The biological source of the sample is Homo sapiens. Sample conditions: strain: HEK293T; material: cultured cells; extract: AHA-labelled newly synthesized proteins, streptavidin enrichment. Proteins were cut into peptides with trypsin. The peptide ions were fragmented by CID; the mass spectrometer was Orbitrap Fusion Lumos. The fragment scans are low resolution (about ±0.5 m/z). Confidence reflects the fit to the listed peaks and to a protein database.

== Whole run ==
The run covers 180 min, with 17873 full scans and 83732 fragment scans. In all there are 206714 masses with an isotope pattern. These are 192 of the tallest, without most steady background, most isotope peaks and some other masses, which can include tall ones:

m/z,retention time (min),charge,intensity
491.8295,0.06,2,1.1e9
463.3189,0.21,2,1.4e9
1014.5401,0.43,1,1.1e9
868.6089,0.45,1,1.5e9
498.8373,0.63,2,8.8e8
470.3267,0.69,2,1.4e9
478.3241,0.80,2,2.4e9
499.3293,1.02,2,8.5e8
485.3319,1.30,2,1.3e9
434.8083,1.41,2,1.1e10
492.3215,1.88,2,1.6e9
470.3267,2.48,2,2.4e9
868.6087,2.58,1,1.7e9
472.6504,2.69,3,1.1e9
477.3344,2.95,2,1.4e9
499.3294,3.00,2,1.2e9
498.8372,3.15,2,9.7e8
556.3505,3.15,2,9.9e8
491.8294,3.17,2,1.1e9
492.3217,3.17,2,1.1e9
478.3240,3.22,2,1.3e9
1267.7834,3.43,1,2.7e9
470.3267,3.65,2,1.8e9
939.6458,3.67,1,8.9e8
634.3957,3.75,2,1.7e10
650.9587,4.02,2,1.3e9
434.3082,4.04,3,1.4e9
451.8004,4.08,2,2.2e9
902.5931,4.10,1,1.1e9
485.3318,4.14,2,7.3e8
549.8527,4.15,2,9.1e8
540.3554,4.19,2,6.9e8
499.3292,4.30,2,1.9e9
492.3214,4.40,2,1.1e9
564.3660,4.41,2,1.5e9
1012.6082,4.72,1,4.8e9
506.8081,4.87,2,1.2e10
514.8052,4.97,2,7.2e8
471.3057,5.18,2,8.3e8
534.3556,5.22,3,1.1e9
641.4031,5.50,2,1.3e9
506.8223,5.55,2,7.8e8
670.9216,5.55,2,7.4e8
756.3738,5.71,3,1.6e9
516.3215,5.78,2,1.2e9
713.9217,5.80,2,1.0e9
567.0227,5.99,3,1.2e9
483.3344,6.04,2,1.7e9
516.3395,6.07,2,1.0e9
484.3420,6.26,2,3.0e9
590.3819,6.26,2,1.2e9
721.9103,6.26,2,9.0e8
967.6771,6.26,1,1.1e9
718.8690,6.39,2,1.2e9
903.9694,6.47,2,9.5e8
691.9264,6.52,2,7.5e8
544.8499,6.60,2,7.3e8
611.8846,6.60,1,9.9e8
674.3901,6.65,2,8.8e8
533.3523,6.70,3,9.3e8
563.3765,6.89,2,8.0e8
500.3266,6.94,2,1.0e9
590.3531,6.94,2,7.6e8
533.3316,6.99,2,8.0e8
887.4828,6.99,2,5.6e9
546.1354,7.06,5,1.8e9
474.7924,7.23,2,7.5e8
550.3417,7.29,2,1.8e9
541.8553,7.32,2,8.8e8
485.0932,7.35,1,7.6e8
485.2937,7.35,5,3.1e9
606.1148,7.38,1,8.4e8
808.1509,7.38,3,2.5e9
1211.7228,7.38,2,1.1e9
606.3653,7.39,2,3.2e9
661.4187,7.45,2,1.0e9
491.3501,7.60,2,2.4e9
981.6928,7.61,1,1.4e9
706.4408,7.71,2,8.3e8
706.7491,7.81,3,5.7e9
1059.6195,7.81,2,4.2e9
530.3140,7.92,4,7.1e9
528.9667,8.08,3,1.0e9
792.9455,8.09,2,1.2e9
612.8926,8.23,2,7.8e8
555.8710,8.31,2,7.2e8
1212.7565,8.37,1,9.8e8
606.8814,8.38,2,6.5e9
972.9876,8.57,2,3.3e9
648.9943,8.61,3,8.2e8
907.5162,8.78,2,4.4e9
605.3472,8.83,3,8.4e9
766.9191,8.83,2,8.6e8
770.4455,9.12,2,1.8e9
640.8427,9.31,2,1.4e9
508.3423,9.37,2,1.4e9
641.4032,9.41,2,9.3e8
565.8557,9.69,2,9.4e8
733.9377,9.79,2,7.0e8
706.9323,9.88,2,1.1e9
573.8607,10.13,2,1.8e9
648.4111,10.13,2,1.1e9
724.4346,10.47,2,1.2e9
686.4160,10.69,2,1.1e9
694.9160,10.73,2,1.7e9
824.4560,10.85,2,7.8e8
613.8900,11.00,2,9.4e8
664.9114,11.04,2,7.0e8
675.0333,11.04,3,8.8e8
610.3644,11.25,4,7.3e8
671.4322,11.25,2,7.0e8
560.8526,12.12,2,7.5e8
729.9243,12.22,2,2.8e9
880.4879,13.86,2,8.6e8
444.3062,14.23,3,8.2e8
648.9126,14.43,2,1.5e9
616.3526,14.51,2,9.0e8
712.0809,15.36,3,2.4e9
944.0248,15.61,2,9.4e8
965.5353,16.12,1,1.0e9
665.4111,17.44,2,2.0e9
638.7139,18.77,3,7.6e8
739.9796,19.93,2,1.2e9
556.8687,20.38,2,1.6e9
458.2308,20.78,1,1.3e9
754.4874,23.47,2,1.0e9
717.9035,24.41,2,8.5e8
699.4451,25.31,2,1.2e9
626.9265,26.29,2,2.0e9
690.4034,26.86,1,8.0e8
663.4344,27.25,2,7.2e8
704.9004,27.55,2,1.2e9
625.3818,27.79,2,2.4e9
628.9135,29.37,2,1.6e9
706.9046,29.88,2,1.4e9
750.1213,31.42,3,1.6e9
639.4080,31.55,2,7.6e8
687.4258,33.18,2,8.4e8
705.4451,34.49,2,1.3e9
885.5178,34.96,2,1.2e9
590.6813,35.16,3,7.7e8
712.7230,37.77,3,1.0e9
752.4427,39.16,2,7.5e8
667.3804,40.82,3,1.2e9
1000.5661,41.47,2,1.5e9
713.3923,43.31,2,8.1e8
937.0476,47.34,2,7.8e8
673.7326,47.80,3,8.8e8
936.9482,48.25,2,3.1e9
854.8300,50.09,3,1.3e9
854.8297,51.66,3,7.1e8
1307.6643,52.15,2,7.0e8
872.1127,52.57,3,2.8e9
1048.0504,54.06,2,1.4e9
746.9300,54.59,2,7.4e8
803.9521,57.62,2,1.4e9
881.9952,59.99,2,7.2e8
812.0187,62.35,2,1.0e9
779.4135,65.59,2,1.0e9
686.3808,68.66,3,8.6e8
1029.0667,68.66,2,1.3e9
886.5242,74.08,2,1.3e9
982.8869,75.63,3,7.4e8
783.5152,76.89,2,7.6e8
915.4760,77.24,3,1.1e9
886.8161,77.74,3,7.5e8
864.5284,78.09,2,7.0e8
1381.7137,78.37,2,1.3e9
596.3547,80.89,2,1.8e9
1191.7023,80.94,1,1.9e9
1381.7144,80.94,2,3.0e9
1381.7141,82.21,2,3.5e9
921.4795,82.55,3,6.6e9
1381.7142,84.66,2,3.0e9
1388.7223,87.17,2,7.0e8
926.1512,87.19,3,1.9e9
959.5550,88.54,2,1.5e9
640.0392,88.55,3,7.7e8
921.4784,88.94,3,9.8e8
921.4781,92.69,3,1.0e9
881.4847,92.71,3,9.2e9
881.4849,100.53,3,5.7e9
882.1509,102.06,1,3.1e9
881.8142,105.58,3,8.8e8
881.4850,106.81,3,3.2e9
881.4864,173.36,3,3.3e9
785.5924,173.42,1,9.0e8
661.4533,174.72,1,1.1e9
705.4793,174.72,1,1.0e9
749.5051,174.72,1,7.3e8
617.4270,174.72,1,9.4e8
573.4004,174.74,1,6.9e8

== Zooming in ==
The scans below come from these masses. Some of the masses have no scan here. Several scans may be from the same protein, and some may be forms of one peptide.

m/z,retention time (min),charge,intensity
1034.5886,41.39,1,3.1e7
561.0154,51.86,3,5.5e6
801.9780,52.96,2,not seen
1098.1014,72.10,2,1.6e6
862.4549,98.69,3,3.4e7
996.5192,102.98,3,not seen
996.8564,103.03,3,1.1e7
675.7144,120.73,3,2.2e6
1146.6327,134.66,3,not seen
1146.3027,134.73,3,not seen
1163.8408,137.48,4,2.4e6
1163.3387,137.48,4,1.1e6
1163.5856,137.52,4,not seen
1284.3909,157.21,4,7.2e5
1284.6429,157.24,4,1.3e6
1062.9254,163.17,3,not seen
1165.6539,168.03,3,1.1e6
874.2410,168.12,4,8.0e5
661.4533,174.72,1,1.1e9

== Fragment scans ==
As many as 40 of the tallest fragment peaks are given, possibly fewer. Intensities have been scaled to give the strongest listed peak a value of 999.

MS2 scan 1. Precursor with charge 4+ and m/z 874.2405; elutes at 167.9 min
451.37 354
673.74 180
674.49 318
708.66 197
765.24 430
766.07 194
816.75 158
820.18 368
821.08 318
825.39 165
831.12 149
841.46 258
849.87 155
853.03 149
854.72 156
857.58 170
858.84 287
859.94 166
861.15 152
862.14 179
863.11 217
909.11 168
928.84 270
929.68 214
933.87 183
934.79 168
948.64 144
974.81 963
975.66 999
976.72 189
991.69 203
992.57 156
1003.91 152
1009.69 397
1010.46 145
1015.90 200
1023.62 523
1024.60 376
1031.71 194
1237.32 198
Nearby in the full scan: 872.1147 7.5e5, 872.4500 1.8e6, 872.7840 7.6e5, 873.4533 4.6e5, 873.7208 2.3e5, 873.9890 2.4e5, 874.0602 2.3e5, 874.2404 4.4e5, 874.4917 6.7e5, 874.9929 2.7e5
Marked peaks: 974.81: y19++; 1023.62: b7; 1024.60: b7 13C; 820.18: y16++; 928.84: b15++
Rank 1: [TMTpro]-GGINTYIPLISLPLVPGFPYPTAATTAAAFR (prob. 60%)
From: RNA binding protein fox-1 homolog 2 (RBFOX2, O43251), if the peptide is right

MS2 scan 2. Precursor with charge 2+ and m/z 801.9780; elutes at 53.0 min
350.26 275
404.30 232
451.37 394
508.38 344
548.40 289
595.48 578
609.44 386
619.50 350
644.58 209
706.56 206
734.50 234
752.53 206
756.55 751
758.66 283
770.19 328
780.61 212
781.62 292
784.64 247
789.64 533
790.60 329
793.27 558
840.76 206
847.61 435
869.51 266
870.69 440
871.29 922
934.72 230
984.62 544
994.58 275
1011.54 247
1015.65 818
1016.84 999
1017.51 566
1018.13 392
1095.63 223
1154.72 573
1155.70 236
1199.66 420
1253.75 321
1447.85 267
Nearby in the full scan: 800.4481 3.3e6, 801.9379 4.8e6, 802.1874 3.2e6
Marked peaks: 756.55: y4; 1154.72: y8; 793.27: prec-H2O++; 984.62: y6; 847.61: b8; 451.37: y1; 609.44: y3; 619.50: b6; 508.38: y2; 1253.75: y9; 548.40: b10++; 350.26: b3; 994.58: b9; 869.51: y5; 1155.70: y8 13C; 734.50: b7; 1095.63: b10; 752.53: y11++; 706.56: a7
Rank 1: VHLVGIDIFTGK[TMTpro] (prob. 99%)
From: Eukaryotic translation initiation factor 5A-1 (EIF5A, P63241) (or a close relative)

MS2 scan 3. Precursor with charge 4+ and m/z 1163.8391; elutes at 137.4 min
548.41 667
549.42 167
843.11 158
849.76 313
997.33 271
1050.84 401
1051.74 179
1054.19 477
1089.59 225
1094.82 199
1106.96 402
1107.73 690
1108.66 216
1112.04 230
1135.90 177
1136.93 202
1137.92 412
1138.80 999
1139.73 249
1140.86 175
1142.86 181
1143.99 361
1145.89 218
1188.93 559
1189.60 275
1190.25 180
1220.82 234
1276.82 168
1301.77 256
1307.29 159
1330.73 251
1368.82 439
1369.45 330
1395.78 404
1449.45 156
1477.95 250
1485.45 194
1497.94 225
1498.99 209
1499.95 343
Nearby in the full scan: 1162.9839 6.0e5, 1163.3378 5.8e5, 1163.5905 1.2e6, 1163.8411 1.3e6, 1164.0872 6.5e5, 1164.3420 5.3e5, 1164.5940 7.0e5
Marked peaks: 548.41: y2; 1188.93: b14++; 1137.92: y17++; 1106.96: b13++; 1050.84: b12++; 849.76: b9++; 1301.77: b16++; 1089.59: y16++; 549.42: y2 13C
Rank 1: [TMTpro]-YPVK[TMTpro]PEEMDWSELYPEFFAPLTQNQSHDDPK[TMTpro] with an M+2 precursor (prob. 40%); alternatively [TMTpro]-YPVK[TMTpro]PEEMDWSELYPEFFAPLTQN[Deamidated]QSHDDPK[TMTpro] with an M+1 precursor (prob. 10%)
From: tRNA (guanine-N(7)-)-methyltransferase (METTL1, Q9UBP6), if the peptide is right

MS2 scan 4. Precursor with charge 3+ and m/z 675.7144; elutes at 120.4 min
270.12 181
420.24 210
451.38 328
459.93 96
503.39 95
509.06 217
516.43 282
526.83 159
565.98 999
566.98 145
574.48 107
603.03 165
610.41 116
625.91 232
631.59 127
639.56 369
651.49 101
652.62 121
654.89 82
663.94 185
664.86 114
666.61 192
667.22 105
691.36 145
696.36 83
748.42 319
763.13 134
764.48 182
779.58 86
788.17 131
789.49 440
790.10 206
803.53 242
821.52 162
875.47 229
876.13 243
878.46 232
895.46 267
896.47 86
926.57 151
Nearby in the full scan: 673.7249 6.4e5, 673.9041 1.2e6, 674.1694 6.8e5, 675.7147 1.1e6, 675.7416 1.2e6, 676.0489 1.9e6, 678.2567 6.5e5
Marked peaks: 565.98: b8++; 639.56: b9++; 748.42: y7; 895.46: y8; 803.53: b5-H2O; 878.46: y8-NH3; 875.47: b14++; 764.48: b4; 603.03: y11++; 821.52: b5; 691.36: y6; 631.59: y12++; 651.49: b3; 503.39: y4; 896.47: y8 13C; 696.36: b11++
Rank 1: [TMTpro]-AQFIGPLVFGGMNLTR (prob. 90%)
From: Phosducin-like protein 3 (PDCL3, Q9H2J4)

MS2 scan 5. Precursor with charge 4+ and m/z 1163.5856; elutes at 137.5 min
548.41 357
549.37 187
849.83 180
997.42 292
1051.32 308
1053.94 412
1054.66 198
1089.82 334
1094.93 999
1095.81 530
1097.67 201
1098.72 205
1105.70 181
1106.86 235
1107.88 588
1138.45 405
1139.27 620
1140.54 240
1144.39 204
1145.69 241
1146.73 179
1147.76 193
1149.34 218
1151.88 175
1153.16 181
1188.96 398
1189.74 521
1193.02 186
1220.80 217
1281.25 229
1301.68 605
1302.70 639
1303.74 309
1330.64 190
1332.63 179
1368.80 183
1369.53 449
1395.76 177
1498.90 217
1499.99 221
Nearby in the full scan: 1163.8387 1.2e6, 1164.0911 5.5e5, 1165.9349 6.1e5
Marked peaks: 1301.68: b16++; 1138.45: y17++; 1188.96: b14++; 548.41: y2; 1089.82: y16++; 849.83: b9++
Rank 1: [TMTpro]-YPVK[TMTpro]PEEMDWSELYPEFFAPLTQNQSHDDPK[TMTpro] with an M+1 precursor (prob. 15%); alternatively [TMTpro]-YPVK[TMTpro]PEEMDWSELYPEFFAPLTQN[Deamidated]QSHDDPK[TMTpro] (prob. 10%); alternatively [TMTpro]-YPVK[TMTpro]PEEMDWSELYPEFFAPLTQNQ[Deamidated]SHDDPK[TMTpro] (prob. 10%); alternatively [TMTpro]-YPVK[TMTpro]PEEMDWSELYPEFFAPLTQ[Deamidated]NQSHDDPK[TMTpro] (prob. 10%)
From: tRNA (guanine-N(7)-)-methyltransferase (METTL1, Q9UBP6), if the peptide is right

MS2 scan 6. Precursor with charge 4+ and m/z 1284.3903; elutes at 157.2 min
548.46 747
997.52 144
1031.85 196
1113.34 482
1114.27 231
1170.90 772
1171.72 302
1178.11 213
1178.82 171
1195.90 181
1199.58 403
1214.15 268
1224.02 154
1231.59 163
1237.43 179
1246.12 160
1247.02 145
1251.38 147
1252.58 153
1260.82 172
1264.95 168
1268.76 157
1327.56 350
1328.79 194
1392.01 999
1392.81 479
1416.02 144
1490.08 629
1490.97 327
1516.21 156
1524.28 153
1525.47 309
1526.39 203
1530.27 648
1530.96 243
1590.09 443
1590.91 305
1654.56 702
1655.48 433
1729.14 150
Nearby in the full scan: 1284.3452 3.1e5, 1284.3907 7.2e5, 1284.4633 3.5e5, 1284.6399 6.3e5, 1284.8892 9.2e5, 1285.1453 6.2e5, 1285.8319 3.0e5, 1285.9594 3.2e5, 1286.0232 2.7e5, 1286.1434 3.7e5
Marked peaks: 1392.01: b21++; 1170.90: b17++; 548.46: y2; 1654.56: b26++; 1490.08: b23++; 1113.34: b16++; 1590.09: b25++; 1327.56: b20++; 1525.47: b24++; 1031.85: b15++; 1260.82: b19-H2O++; 1264.95: y8; 1268.76: b9; 1516.21: b24-H2O++
Rank 1: [TMTpro]-ITVEEALAHPYLEQYYDPTDEPVAEEPFTFAMELDDLPK[TMTpro] (prob. 90%)
From: Mitogen-activated protein kinase 3 (MAPK3, P27361)

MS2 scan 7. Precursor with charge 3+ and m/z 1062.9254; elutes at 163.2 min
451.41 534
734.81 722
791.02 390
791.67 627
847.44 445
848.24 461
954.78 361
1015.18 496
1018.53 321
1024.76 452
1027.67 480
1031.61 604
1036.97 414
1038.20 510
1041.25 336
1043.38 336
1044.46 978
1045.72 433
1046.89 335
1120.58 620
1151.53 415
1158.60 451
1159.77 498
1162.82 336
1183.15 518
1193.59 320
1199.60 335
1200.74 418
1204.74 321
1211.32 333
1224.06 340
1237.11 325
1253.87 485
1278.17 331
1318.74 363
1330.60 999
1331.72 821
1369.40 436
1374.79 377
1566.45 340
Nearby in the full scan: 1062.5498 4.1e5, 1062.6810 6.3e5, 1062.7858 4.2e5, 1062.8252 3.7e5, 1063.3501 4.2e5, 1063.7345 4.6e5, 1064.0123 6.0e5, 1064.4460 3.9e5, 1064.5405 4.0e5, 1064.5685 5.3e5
Marked peaks: 1330.60: y8; 1331.72: y8 13C; 734.81: b10++; 451.41: y1; 1015.18: y14++; 1158.60: b7; 847.44: b12++; 1045.72: b6; 791.02: b11++; 1046.89: b6 13C
Rank 1: [TMTpro]-ITFDYTLPLVLLYPYEQAQYK[TMTpro] (prob. 60%)
From: MSL complex subunit 3 (MSL3, Q8N5Y2) (or a close relative), if the peptide is right

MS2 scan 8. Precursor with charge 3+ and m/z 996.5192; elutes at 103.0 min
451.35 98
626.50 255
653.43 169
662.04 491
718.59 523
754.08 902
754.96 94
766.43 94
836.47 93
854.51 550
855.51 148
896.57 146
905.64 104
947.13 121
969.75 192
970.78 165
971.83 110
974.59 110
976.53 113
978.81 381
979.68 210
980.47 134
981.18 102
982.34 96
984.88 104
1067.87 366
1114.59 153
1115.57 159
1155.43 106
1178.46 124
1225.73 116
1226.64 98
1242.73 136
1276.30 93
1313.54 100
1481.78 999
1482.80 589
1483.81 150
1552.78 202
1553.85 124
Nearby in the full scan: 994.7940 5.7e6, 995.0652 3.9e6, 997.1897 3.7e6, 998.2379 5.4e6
Marked peaks: 1481.78: y15; 754.08: b11++; 1482.80: y15 13C; 854.51: b5; 718.59: b10++; 662.04: b9++; 1067.87: y21++; 626.50: b8++; 1552.78: y16; 1114.59: b7; 855.51: b5 13C; 1242.73: y12; 1553.85: y16 13C; 1225.73: b22++ or y12-NH3; 974.59: y10-H2O; 451.35: y3; 836.47: y8
Rank 1: [TMTpro]-VYTADPYHALAPAASYGVGAVASLYR (prob. 90%)
From: RNA binding protein fox-1 homolog 2 (RBFOX2, O43251)

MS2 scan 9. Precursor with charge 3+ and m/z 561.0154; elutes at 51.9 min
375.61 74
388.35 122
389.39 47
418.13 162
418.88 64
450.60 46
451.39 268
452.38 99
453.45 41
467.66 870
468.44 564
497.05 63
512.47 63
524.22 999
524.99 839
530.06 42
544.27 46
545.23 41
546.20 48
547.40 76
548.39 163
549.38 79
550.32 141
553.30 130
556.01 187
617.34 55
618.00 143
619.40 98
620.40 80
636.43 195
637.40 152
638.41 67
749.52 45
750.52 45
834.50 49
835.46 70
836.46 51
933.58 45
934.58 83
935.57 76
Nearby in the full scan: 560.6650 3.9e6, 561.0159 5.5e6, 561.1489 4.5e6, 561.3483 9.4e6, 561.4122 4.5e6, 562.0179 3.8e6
Marked peaks: 524.22: y6++; 467.66: y5++; 451.39: y1; 418.13: b1; 550.32: y2; 452.38: y1 13C; 547.40: b2; 933.58: y5
Rank 1: [TMTpro]-IESNRARVK[TMTpro] (prob. 80%); alternatively [TMTpro]-INNEIRSVK[TMTpro] (prob. 5%)
From: Arginine/serine-rich protein PNISR (PNISR, Q8TF01), if the peptide is right

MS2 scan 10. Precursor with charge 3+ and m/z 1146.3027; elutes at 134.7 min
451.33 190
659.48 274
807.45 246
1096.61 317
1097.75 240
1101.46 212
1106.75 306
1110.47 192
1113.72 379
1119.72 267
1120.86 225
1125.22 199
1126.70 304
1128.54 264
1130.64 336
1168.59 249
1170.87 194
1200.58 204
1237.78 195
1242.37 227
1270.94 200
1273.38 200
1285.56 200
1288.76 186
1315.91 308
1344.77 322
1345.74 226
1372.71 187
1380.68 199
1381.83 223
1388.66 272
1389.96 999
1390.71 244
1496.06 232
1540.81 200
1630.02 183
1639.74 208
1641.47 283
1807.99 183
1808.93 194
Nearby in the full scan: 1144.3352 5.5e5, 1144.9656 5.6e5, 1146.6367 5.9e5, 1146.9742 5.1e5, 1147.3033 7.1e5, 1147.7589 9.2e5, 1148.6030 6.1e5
Marked peaks: 1389.96: y27++; 1344.77: y12; 1315.91: b24++; 1106.75: y21++; 659.48: b4; 1168.59: b9; 807.45: y7; 1496.06: y29++; 1345.74: y12 13C; 1540.81: y14; 1808.93: y17 13C; 1170.87: y23++; 1372.71: b25++; 1630.02: b14; 1807.99: y17
Rank 1: [TMTpro]-AAPDPVLEAGPVAHGPLPVPLVLDNGSFQVR (prob. 90%)
From: Actin-related protein 5 (ACTR5, Q9H9F9)

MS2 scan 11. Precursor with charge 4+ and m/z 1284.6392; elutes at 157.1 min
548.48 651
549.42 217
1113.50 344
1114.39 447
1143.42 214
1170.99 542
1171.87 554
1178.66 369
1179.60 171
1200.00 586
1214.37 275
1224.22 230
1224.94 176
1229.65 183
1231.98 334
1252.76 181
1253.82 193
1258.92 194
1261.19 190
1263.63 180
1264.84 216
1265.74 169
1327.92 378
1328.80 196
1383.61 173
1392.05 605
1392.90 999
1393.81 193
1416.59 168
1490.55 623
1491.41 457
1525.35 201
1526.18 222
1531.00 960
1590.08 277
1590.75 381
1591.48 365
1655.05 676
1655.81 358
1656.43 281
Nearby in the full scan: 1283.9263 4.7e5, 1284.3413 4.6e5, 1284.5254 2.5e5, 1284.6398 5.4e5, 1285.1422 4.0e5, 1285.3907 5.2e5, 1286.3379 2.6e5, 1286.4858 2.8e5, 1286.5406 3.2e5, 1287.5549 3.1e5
Marked peaks: 548.48: y2; 1392.05: b21++; 1170.99: b17++; 1113.50: b16++ or b8-H2O; 1590.08: b25++; 549.42: y2 13C; 1264.84: y8; 1525.35: b24++; 1265.74: y8 13C
Rank 1: [TMTpro]-ITVEEALAHPYLEQYYDPTDEPVAEEPFTFAMELDDLPK[TMTpro] with an M+1 precursor (prob. 35%); alternatively [TMTpro]-ITVEEALAHPYLEQ[Deamidated]YYDPTDEPVAEEPFTFAMELDDLPK[TMTpro] (prob. 15%)
From: Mitogen-activated protein kinase 3 (MAPK3, P27361), if the peptide is right

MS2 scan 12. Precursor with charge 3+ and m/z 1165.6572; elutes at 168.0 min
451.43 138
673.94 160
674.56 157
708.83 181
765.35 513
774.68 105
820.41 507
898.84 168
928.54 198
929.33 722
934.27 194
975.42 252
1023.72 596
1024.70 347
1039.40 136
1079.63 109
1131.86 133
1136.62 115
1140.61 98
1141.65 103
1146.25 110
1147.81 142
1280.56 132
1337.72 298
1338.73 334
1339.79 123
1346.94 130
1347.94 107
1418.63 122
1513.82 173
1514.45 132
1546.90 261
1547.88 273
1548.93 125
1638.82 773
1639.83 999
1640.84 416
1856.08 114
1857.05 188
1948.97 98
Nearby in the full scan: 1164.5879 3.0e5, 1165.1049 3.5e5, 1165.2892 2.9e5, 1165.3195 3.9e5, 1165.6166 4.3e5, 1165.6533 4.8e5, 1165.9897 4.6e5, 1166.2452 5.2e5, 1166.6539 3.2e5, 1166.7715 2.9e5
Marked peaks: 1638.82: y16; 1023.72: b7; 820.41: y16++; 1024.70: b7 13C; 1337.72: y13; 1547.88: b12 13C; 1546.90: b12; 928.54: b15++; 673.94: b10++; 1346.94: b10; 1856.08: b15; 1079.63: b18++; 1347.94: b10 13C
Rank 1: [TMTpro]-GGINTYIPLISLPLVPGFPYPTAATTAAAFR with an M+1 precursor (prob. 55%)
From: RNA binding protein fox-1 homolog 2 (RBFOX2, O43251), if the peptide is right

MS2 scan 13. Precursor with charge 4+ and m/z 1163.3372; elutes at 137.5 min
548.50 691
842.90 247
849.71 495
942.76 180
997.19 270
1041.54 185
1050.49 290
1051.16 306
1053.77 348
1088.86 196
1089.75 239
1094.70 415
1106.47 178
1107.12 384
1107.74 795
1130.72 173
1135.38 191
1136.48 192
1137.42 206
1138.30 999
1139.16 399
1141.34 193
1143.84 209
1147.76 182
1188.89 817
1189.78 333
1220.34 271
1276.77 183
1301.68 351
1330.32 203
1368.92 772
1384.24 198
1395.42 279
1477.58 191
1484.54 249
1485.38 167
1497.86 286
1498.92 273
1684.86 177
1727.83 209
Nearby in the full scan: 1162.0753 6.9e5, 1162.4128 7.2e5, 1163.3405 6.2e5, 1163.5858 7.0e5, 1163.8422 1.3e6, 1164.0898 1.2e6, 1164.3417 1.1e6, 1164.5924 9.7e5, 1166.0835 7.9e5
Marked peaks: 1138.30: y17++; 1188.89: b14++; 548.50: y2; 849.71: b9++; 1107.12: b13++; 1301.68: b16++; 1050.49: b12++; 1484.54: b19++; 842.90: y12++; 1089.75: y16++; 1384.24: y21++; 1477.58: y22++; 942.76: b10++; 1130.72: y7
Rank 1: [TMTpro]-YPVK[TMTpro]PEEMDWSELYPEFFAPLTQNQSHDDPK[TMTpro] (prob. 90%)
From: tRNA (guanine-N(7)-)-methyltransferase (METTL1, Q9UBP6)

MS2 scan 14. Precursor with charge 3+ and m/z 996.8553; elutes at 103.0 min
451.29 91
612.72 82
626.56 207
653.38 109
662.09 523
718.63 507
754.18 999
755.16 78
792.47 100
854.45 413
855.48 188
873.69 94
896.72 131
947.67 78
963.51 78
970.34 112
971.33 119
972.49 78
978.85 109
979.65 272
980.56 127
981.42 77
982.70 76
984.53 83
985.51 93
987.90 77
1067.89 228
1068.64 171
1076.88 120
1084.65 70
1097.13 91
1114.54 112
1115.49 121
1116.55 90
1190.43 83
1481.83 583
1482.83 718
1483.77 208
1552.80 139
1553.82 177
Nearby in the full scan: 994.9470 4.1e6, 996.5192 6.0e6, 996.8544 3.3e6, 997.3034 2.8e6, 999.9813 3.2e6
Marked peaks: 754.18: b11++; 1481.83: y15; 662.09: b9++; 718.63: b10++; 854.45: b5; 1067.89: y21++ or b18-H2O++; 626.56: b8++; 855.48: b5 13C; 1552.80: y16; 1076.88: b18++; 1114.54: b7; 873.69: b14++; 451.29: y3; 1190.43: b21++
Rank 1: [TMTpro]-VYTADPYHALAPAASYGVGAVASLYR with an M+1 precursor (prob. 90%)
From: RNA binding protein fox-1 homolog 2 (RBFOX2, O43251)

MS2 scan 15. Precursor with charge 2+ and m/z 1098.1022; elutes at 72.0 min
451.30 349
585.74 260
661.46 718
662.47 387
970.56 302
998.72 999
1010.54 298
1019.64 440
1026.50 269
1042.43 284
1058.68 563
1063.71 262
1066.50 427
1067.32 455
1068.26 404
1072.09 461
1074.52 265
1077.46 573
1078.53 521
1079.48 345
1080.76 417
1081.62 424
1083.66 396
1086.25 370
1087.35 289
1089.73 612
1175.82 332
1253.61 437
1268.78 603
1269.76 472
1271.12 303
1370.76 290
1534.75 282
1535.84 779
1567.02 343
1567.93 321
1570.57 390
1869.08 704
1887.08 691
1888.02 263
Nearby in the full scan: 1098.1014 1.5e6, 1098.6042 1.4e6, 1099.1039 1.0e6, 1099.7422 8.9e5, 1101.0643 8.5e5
Marked peaks: 661.46: b3; 1268.78: b9; 1269.76: b9 13C; 1081.62: b7-NH3; 1080.76: b7-H2O; 662.47: b3 13C; 970.56: b6; 1534.75: y15; 1026.50: y10
Rank 1: [TMTpro]-IQDPVLQAVTSQTSLPGH (prob. 60%)
From: tRNA (guanine-N(7)-)-methyltransferase (METTL1, Q9UBP6), if the peptide is right

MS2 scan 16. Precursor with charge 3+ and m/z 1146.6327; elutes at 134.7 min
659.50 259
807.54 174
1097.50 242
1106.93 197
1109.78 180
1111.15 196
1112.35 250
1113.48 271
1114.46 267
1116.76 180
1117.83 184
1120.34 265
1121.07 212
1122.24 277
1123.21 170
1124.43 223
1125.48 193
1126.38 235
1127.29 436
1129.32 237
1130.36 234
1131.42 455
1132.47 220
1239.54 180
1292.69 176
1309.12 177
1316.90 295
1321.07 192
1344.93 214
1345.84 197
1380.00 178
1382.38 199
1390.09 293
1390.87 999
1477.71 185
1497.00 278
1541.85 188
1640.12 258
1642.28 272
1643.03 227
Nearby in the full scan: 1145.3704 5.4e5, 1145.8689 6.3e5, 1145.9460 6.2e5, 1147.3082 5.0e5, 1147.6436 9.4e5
Marked peaks: 1390.09: y27++; 659.50: b4; 1097.50: b8; 1106.93: y21++; 1541.85: y14; 1292.69: y25++
Rank 1: [TMTpro]-AAPDPVLEAGPVAHGPLPVPLVLDN[Deamidated]GSFQVR (prob. 45%); alternatively [TMTpro]-AAPDPVLEAGPVAHGPLPVPLVLDNGSFQVR with an M+1 precursor (prob. 10%)
From: Actin-related protein 5 (ACTR5, Q9H9F9), if the peptide is right

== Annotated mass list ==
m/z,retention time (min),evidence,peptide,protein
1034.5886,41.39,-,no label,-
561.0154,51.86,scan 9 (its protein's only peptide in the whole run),[TMTpro]-IESNRARVK[TMTpro] (uncertain),"PNISR, if the peptide is right (rests on one peptide)"
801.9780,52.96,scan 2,VHLVGIDIFTGK[TMTpro],EIF5A (or a close relative)
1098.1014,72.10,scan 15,[TMTpro]-IQDPVLQAVTSQTSLPGH (uncertain),"METTL1, if the peptide is right"
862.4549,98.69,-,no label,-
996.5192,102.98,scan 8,[TMTpro]-VYTADPYHALAPAASYGVGAVASLYR,RBFOX2
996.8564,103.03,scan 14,[TMTpro]-VYTADPYHALAPAASYGVGAVASLYR with an M+1 precursor,RBFOX2
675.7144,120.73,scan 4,[TMTpro]-AQFIGPLVFGGMNLTR,PDCL3
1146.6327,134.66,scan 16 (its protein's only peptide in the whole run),[TMTpro]-AAPDPVLEAGPVAHGPLPVPLVLDN[Deamidated]GSFQVR (only a guess),"ACTR5, if the peptide is right (rests on one peptide)"
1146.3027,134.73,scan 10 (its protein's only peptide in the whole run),[TMTpro]-AAPDPVLEAGPVAHGPLPVPLVLDNGSFQVR,ACTR5 (rests on one peptide)
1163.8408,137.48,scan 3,[TMTpro]-YPVK[TMTpro]PEEMDWSELYPEFFAPLTQNQSHDDPK[TMTpro] with an M+2 precursor (only a guess),"METTL1, if the peptide is right"
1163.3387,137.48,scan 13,[TMTpro]-YPVK[TMTpro]PEEMDWSELYPEFFAPLTQNQSHDDPK[TMTpro],METTL1
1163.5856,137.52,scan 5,[TMTpro]-YPVK[TMTpro]PEEMDWSELYPEFFAPLTQNQSHDDPK[TMTpro] with an M+1 precursor (only a guess),"METTL1, if the peptide is right"
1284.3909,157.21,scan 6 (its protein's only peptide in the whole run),[TMTpro]-ITVEEALAHPYLEQYYDPTDEPVAEEPFTFAMELDDLPK[TMTpro],MAPK3 (rests on one peptide)
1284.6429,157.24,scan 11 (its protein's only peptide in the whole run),[TMTpro]-ITVEEALAHPYLEQYYDPTDEPVAEEPFTFAMELDDLPK[TMTpro] with an M+1 precursor (only a guess),"MAPK3, if the peptide is right (rests on one peptide)"
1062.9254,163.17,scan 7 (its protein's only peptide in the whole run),[TMTpro]-ITFDYTLPLVLLYPYEQAQYK[TMTpro] (uncertain),"MSL3 (or a close relative), if the peptide is right (rests on one peptide)"
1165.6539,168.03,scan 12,[TMTpro]-GGINTYIPLISLPLVPGFPYPTAATTAAAFR with an M+1 precursor (uncertain),"RBFOX2, if the peptide is right"
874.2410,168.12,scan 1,[TMTpro]-GGINTYIPLISLPLVPGFPYPTAATTAAAFR (uncertain),"RBFOX2, if the peptide is right"
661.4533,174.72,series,"likely a PEG-type polymer or detergent, in a series with steps of C2H4O",-